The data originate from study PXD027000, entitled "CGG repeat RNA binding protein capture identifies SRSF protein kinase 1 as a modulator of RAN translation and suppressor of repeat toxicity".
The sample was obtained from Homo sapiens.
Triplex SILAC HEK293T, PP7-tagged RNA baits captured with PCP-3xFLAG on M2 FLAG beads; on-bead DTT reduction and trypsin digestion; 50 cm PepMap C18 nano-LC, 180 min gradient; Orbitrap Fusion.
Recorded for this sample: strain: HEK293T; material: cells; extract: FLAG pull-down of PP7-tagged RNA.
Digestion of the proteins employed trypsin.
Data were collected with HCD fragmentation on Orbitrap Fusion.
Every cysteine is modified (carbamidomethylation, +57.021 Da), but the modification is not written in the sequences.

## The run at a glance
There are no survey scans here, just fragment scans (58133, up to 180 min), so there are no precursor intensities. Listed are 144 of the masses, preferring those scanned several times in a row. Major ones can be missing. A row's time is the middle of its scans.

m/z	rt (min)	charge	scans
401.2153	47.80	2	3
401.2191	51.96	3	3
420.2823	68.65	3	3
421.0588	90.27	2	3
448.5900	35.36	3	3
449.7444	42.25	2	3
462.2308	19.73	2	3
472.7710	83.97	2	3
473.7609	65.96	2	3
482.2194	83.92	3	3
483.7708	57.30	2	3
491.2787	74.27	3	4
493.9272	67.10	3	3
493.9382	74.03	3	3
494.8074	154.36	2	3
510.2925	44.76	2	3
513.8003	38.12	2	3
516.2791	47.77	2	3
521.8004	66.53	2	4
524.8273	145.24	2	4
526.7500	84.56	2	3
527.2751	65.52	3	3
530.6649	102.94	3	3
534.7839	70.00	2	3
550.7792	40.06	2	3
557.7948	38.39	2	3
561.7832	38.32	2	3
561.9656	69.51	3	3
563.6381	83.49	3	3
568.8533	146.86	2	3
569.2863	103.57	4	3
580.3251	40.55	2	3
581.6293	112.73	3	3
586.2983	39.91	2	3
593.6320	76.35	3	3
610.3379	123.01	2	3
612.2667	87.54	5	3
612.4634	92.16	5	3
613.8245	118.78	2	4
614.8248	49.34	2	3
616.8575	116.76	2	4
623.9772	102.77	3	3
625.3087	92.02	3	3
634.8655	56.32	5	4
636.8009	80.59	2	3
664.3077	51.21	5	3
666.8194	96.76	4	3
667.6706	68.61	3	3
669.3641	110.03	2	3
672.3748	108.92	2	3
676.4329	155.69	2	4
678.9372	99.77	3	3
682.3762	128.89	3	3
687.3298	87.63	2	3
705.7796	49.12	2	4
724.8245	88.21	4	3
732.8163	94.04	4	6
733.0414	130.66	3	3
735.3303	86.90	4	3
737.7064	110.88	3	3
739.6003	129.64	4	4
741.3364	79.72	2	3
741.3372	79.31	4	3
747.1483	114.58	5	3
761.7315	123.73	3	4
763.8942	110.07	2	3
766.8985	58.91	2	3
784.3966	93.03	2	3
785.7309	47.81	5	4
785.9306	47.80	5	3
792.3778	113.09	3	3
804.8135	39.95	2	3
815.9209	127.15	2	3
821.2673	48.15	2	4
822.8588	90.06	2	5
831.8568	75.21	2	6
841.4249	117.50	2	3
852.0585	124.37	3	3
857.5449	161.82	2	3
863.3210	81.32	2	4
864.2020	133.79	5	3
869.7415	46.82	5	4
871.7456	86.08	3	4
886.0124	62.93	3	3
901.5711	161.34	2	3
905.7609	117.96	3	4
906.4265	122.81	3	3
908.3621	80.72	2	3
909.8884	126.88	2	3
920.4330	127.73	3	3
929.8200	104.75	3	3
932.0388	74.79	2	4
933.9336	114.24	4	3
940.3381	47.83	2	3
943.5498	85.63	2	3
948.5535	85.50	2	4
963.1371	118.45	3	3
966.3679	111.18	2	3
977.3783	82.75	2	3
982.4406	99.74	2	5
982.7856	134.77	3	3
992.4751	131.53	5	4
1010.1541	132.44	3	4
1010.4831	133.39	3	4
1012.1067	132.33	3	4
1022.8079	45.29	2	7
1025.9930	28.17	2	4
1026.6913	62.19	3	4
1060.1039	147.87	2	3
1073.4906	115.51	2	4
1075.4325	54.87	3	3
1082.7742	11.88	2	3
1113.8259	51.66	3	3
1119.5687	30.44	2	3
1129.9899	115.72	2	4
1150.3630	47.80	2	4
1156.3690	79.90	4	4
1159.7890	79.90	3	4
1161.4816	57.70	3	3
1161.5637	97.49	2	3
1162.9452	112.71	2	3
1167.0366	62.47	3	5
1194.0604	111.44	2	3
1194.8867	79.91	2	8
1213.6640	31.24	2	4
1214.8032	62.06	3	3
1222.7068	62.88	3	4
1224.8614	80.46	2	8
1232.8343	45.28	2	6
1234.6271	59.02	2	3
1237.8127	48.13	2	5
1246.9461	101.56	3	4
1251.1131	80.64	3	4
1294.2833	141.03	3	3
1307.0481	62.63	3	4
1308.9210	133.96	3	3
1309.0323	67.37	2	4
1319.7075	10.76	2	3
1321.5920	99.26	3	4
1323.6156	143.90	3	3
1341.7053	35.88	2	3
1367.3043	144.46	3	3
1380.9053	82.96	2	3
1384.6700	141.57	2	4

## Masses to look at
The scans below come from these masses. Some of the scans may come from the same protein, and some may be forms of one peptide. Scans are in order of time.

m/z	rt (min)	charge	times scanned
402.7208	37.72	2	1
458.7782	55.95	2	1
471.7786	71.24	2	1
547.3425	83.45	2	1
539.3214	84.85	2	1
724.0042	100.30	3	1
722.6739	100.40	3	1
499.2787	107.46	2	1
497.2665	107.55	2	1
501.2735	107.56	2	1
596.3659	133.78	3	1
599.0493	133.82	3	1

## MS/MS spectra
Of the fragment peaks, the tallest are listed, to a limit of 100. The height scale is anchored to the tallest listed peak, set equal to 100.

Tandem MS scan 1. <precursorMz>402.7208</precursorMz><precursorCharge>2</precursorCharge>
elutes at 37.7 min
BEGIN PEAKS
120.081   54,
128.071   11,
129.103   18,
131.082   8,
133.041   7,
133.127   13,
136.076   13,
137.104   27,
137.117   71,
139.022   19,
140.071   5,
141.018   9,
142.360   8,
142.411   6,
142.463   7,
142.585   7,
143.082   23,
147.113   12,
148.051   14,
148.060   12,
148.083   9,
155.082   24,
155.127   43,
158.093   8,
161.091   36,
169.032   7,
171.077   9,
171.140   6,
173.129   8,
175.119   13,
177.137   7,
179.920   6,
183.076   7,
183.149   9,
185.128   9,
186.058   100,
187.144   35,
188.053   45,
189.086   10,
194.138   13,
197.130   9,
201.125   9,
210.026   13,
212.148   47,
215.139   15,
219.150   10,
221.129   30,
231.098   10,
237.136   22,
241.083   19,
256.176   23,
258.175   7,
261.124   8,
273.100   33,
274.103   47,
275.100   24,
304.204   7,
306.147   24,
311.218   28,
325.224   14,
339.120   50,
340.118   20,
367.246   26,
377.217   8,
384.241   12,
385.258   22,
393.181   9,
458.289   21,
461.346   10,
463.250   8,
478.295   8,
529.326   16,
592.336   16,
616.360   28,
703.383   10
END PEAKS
Candidate: TSSAFVGK(+8)
Assignment confidence: 0.99
Source protein: 26S proteasome non-ATPase regulatory subunit 1 (PSMD1, Q99460)
Ions assigned: 120.081: imm(F), 137.117: y1-H2O, 155.127: y1, 161.091: a2, 171.077: b2-H2O, 189.086: b2, 194.138: y2-H2O, 212.148: y2, 221.129: y4-NH3^2+, 306.147: int SAF, 311.218: y3, 458.289: y4, 529.326: y5, 616.360: y6, 703.383: y7

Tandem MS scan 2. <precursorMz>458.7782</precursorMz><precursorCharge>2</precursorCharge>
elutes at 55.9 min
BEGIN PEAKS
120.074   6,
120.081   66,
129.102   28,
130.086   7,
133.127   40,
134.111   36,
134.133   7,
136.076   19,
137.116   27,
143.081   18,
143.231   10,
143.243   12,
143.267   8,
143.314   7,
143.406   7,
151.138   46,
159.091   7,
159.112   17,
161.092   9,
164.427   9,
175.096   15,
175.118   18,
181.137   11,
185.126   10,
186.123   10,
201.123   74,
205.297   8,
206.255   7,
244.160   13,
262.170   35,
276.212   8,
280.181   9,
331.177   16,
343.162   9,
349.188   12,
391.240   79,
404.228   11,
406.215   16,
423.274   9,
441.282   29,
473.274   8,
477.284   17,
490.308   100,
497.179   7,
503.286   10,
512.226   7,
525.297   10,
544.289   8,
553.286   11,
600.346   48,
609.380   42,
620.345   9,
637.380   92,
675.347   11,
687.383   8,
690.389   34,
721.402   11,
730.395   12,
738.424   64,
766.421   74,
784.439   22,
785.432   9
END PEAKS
Candidate: R(+6)LDVFEK(+4)
Assignment confidence: 0.99
Source protein: 26S proteasome non-ATPase regulatory subunit 1 (PSMD1, Q99460)
Ions assigned: 120.081: imm(F), 133.127: y1-H2O, 134.111: y1-NH3, 134.133: y1-H2O isotope, 151.138: y1, 262.170: y2-H2O, 276.212: b2, 280.181: y2, 391.240: b3, 490.308: b4, 609.380: a5, 620.345: b5-NH3, 637.380: b5, 738.424: a6, 766.421: b6

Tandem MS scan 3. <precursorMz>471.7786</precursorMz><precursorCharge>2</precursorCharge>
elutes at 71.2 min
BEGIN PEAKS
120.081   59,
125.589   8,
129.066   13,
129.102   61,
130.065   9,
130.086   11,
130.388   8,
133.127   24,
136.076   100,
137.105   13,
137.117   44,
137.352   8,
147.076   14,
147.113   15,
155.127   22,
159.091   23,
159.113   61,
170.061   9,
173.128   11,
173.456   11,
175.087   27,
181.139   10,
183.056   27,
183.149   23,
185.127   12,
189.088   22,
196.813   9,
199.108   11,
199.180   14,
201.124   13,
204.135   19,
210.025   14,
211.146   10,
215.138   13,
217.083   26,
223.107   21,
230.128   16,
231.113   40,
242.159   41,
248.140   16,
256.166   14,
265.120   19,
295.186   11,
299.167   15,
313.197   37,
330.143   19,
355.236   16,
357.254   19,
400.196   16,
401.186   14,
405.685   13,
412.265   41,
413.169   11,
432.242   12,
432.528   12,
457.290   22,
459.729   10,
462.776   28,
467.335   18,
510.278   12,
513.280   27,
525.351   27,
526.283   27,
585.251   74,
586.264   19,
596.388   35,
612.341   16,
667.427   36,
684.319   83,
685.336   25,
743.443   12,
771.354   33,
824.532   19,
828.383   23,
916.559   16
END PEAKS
Candidate: QFAALVASK(+8)
Assignment confidence: 0.99
Source protein: 26S proteasome non-ATPase regulatory subunit 1 (PSMD1, Q99460)
Ions assigned: 120.081: imm(F), 137.117: y1-H2O, 155.127: y1, 242.159: y2, 248.140: a2, 256.166: int AAL, 295.186: y3-H2O, 313.197: y3, 330.143: b3-NH3, 355.236: int AALV, 400.196: b4-H2O, 401.186: b4-NH3, 412.265: y4, 462.776: precursor-H2O^2+, 513.280: b5-H2O, 525.351: y5, 596.388: y6, 667.427: y7

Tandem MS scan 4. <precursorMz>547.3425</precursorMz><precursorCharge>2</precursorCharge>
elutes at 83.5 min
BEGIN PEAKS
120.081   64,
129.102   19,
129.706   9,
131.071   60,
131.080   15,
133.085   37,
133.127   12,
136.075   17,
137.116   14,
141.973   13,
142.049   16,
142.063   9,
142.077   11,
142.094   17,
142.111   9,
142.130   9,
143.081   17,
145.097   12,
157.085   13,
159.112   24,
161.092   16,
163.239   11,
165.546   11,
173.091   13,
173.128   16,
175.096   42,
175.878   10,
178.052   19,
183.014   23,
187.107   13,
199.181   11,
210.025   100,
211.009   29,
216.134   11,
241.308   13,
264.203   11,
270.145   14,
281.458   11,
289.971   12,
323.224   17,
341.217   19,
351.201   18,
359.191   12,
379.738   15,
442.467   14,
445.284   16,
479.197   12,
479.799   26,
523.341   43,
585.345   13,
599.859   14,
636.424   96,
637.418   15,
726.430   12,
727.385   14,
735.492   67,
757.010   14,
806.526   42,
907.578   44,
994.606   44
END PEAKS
Candidate: VSTAVLSITAK(+4)
Assignment confidence: 0.99
Source protein: 26S proteasome non-ATPase regulatory subunit 1 (PSMD1, Q99460)
Ions assigned: 133.127: y1-H2O, 159.112: a2, 187.107: b2, 270.145: b3-H2O, 323.224: y3, 359.191: b4, 445.284: y9-H2O^2+, 523.341: y5, 636.424: y6, 735.492: y7, 806.526: y8, 907.578: y9, 994.606: y10

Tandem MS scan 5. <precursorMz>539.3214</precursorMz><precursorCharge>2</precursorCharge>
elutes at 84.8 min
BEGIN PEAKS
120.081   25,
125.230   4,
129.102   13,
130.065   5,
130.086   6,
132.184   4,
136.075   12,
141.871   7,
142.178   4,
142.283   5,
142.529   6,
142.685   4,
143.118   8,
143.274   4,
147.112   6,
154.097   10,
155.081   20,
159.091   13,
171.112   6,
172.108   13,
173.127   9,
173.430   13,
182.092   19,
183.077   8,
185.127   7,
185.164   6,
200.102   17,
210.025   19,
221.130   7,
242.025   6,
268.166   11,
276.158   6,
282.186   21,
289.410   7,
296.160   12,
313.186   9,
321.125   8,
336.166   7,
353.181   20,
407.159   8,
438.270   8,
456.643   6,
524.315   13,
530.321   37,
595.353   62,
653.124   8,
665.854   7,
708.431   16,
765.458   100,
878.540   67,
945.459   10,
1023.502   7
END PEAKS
Candidate: QAIGIALETR(+6)
Assignment confidence: 0.99
Source protein: 26S proteasome non-ATPase regulatory subunit 1 (PSMD1, Q99460)
Ions assigned: 143.118: int IG-CO, 171.112: int IG, 172.108: a2, 182.092: b2-H2O, 183.077: b2-NH3, 185.127: int AI, 200.102: b2, 282.186: y2, 296.160: b3-NH3, 313.186: b3, 353.181: b4-NH3, 524.315: y4, 530.321: precursor-H2O^2+, 595.353: y5, 708.431: y6, 765.458: y7, 878.540: y8

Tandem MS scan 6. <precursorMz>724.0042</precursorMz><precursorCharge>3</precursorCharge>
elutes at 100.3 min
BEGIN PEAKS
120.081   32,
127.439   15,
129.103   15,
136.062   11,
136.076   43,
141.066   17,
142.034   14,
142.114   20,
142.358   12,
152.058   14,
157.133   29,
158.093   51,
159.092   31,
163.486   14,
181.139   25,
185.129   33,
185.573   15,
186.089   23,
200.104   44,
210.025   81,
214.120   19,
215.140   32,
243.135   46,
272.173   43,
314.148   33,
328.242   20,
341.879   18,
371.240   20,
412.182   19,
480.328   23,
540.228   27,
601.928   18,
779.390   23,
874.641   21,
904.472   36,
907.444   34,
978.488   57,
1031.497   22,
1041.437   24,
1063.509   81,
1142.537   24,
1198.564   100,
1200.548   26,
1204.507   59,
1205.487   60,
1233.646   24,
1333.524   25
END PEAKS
Candidate: NAQAIEDMVGYAQETQHEK(+8)
Assignment confidence: 0.90
Source protein: 26S proteasome non-ATPase regulatory subunit 1 (PSMD1, Q99460)
Ions assigned: 136.076: imm(Y), 158.093: a2, 186.089: b2, 314.148: b3, 779.390: y6, 907.444: y7, 978.488: y8, 1198.564: y10

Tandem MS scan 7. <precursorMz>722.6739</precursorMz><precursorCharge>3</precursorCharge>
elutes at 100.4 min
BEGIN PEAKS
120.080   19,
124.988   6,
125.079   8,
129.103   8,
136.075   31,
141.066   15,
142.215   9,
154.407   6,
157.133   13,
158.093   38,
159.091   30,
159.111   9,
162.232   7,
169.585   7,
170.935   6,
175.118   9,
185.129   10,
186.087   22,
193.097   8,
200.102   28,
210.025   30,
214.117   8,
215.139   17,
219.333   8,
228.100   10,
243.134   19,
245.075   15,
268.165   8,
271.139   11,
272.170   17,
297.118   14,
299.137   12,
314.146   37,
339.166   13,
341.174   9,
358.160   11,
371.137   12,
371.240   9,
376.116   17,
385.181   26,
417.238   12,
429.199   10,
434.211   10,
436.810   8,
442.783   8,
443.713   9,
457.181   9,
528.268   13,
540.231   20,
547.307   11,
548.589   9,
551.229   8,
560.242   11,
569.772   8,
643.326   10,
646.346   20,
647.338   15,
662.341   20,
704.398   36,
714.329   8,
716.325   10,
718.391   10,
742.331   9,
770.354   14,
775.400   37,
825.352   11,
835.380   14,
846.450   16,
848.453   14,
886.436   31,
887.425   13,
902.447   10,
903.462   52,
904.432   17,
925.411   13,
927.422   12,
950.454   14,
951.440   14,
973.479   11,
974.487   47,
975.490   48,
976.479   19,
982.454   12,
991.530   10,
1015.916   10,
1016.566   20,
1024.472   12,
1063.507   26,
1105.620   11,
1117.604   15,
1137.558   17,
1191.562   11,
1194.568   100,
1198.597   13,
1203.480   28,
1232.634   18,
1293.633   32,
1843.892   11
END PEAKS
Relative to scan 6, this peptide measures about 3.99 Da lighter. Shared peaks include that scan's b2 and b3. Shifted by that mass: scan 6's y6 to 775.400, y7 to 903.462, y8 to 974.487, y10 to 1194.568.
Candidate: NAQAIEDMVGYAQETQHEK(+4)
Assignment confidence: 0.99
Source protein: 26S proteasome non-ATPase regulatory subunit 1 (PSMD1, Q99460)
Ions assigned: 136.075: imm(Y), 158.093: a2, 186.087: b2, 271.139: int AQA, 297.118: b3-NH3, 314.146: b3, 358.160: int IED, 376.116: int EDM, 385.181: b4, 417.238: y3, 429.199: int AIED, 443.713: y7-NH3^2+, 528.268: y4-NH3, 646.346: y5, 742.331: b7, 770.354: y13^2+, 775.400: y6, 886.436: y7-NH3, 903.462: y7, 974.487: y8, 975.490: y8 isotope, 982.454: y17-NH3^2+, 1137.558: y9, 1194.568: y10, 1293.633: y11

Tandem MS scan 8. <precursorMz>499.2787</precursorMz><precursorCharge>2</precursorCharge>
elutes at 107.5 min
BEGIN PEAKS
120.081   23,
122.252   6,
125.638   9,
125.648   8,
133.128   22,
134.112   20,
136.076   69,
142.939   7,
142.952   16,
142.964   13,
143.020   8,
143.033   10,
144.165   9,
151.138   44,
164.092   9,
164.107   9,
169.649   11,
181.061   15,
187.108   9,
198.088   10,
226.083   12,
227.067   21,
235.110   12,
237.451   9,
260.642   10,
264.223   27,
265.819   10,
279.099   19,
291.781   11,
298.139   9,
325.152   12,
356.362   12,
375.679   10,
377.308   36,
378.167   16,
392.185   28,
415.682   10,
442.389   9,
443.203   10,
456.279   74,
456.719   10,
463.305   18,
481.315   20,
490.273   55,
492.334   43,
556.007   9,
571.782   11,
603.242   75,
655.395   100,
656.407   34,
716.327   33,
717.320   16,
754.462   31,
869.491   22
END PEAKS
Candidate: QDVYDLLK(+4)
Assignment confidence: 0.99
Source protein: 26S proteasome non-ATPase regulatory subunit 1 (PSMD1, Q99460)
Ions assigned: 133.128: y1-H2O, 134.112: y1-NH3, 136.076: imm(Y), 151.138: y1, 226.083: b2-H2O, 227.067: b2-NH3, 264.223: y2, 279.099: int YD, 325.152: b3-H2O, 377.308: y3, 378.167: int DVY, 392.185: int YDL, 490.273: precursor-H2O^2+, 492.334: y4, 603.242: b5-H2O, 655.395: y5, 716.327: b6-H2O, 717.320: b6-NH3, 754.462: y6, 869.491: y7

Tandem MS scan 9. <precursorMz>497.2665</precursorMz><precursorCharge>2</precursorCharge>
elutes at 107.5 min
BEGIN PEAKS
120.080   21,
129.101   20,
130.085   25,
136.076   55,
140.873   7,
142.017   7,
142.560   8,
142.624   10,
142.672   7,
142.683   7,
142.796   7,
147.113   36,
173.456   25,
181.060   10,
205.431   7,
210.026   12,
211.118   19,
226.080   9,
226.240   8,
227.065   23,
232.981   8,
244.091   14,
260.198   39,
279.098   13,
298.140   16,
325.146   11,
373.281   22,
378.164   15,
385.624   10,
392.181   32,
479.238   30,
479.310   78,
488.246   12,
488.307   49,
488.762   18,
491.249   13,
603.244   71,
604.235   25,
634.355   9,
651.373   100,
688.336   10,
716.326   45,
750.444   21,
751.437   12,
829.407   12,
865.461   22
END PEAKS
Compared with scan 8, this peptide measures about 4.02 Da lighter. Shifted by that mass: scan 8's y1 to 147.113, y2 to 260.198, y3 to 373.281, y4 to 488.307, y5 to 651.373.
Candidate: QDVYDLLK
Assignment confidence: 0.99
Source protein: 26S proteasome non-ATPase regulatory subunit 1 (PSMD1, Q99460)
Ions assigned: 129.101: y1-H2O, 130.085: y1-NH3, 136.076: imm(Y), 147.113: y1, 226.080: b2-H2O, 227.065: b2-NH3, 244.091: b2, 260.198: y2, 279.098: int YD, 325.146: b3-H2O, 373.281: y3, 378.164: int DVY, 392.181: int YDL, 488.307: y4, 488.762: precursor-NH3^2+, 491.249: int VYDL, 603.244: b5-H2O, 604.235: b5-NH3, 634.355: y5-NH3, 651.373: y5, 716.326: b6-H2O, 750.444: y6, 829.407: b7-H2O, 865.461: y7

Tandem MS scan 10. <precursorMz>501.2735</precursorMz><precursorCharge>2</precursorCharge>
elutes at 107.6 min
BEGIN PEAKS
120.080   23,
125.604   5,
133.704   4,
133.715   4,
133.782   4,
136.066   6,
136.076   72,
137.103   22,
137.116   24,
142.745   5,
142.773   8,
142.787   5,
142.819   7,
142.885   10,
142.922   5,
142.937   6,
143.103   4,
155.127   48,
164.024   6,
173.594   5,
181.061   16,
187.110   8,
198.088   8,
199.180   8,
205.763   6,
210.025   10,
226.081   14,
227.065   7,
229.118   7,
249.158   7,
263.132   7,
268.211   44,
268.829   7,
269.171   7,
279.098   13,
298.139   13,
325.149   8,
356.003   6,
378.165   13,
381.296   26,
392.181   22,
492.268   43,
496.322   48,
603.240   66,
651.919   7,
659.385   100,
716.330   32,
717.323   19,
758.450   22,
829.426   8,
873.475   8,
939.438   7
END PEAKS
Against scan 9, this peptide measures about 8.01 Da heavier. Shifted by that mass: that scan's y1 to 155.127, y2 to 268.211, y3 to 381.296, y4 to 496.322, y5 to 659.385.
Candidate: QDVYDLLK(+8)
Assignment confidence: 0.99
Source protein: 26S proteasome non-ATPase regulatory subunit 1 (PSMD1, Q99460)
Ions assigned: 136.076: imm(Y), 137.116: y1-H2O, 155.127: y1, 226.081: b2-H2O, 227.065: b2-NH3, 229.118: int DL, 268.211: y2, 279.098: int YD, 325.149: b3-H2O, 378.165: int DVY, 381.296: y3, 392.181: int YDL, 492.268: precursor-H2O^2+, 496.322: y4, 603.240: b5-H2O, 659.385: y5, 716.330: b6-H2O, 758.450: y6, 873.475: y7

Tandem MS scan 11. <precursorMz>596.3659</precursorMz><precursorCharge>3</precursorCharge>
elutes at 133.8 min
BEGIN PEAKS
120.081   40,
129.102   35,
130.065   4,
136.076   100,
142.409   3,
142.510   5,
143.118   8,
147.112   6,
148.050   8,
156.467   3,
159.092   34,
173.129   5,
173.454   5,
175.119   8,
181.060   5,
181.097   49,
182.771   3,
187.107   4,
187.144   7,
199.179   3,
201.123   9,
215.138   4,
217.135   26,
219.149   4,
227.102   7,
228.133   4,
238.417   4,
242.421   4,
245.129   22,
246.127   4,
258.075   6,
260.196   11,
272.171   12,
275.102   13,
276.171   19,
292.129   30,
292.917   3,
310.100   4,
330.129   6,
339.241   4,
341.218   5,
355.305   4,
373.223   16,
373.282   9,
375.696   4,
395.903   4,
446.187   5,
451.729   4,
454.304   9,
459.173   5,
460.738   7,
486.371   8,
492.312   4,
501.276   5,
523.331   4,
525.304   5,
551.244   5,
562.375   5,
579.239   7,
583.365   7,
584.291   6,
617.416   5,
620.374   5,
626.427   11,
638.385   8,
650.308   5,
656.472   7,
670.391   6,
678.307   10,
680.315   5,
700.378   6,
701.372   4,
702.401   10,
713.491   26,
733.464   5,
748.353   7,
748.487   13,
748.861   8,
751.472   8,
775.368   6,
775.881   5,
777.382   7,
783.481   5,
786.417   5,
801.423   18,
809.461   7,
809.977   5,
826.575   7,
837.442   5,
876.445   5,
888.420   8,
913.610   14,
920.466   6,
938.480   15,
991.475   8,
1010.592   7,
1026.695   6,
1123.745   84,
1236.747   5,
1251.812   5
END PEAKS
Candidate: YQPFKPLSIGGIIILK
Assignment confidence: 0.99
Source protein: 26S proteasome non-ATPase regulatory subunit 1 (PSMD1, Q99460)
Ions assigned: 120.081: imm(F), 129.102: y1-H2O, 136.076: imm(Y), 147.112: y1, 187.144: y3^2+, 228.133: int IGG, 260.196: y2, 275.102: b2-NH3, 292.129: b2, 339.241: int KPL, 341.218: int IGGI, 373.223: int PFK, 373.282: y3, 486.371: y4, 525.304: int PLSIGG, 562.375: y11^2+, 583.365: int PFKPL, 617.416: y12-H2O^2+, 626.427: y12^2+, 656.472: y6, 670.391: int PFKPLS, 713.491: y7, 748.487: y14^2+, 826.575: y8, 913.610: y9, 1026.695: y10, 1123.745: y11

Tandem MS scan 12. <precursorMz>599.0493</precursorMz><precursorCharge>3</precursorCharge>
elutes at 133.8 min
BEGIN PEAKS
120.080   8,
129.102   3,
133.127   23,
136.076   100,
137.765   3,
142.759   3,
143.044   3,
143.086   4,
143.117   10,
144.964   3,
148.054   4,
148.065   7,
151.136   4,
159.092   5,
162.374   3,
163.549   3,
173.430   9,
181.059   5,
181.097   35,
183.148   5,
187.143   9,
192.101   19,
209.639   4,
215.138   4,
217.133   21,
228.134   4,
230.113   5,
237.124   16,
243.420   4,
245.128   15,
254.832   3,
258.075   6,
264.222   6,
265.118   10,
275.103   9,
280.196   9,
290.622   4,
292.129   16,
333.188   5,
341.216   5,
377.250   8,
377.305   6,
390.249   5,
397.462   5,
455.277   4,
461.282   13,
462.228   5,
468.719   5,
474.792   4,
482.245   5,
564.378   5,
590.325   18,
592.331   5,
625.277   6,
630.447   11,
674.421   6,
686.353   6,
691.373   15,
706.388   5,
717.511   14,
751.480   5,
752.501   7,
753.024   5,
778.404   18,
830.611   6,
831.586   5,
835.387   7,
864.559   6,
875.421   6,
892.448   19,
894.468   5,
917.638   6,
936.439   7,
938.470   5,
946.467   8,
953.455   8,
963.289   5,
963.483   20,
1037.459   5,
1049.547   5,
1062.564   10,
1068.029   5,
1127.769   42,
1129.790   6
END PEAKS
Relative to scan 11, the neutral mass is about 8.05 Da heavier. Recurring here: that scan's b2. Shifted by that mass, divided by the ion's charge: that scan's y12^2+ to 630.447, y14^2+ to 752.501.
Candidate: YQPFK(+4)PLSIGGIIILK(+4)
Assignment confidence: 0.99
Source protein: 26S proteasome non-ATPase regulatory subunit 1 (PSMD1, Q99460)
Ions assigned: 120.080: imm(F), 133.127: y1-H2O, 136.076: imm(Y), 151.136: y1, 228.134: int IGG, 264.222: y2, 275.103: b2-NH3, 292.129: b2, 341.216: int IGGI, 377.250: int PFK(+4), 377.305: y3, 564.378: y11^2+, 630.447: y12^2+, 674.421: int PFK(+4)PLS, 717.511: y7, 752.501: y14^2+, 830.611: y8, 917.638: y9, 1127.769: y11

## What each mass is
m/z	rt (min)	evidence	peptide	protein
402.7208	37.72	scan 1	TSSAFVGK(+8)	PSMD1
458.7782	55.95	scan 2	R(+6)LDVFEK(+4)	PSMD1
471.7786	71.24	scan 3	QFAALVASK(+8)	PSMD1
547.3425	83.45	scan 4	VSTAVLSITAK(+4)	PSMD1
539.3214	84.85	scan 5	QAIGIALETR(+6)	PSMD1
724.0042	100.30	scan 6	NAQAIEDMVGYAQETQHEK(+8)	PSMD1
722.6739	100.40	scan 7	NAQAIEDMVGYAQETQHEK(+4)	PSMD1
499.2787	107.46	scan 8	QDVYDLLK(+4)	PSMD1
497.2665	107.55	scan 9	QDVYDLLK	PSMD1
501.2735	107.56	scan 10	QDVYDLLK(+8)	PSMD1
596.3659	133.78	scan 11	YQPFKPLSIGGIIILK	PSMD1
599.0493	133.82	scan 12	YQPFK(+4)PLSIGGIIILK(+4)	PSMD1

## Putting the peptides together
- Scans 1, 2, 3, 4, 5, 6, 7, 8, 9, 10, 11 and 12: 8 peptides of 26S proteasome non-ATPase regulatory subunit 1 (PSMD1, Q99460). These scans cover residues 58-66, 149-165, 303-310, 491-498, 525-543, 828-838 and 900-915 of its 953 residues.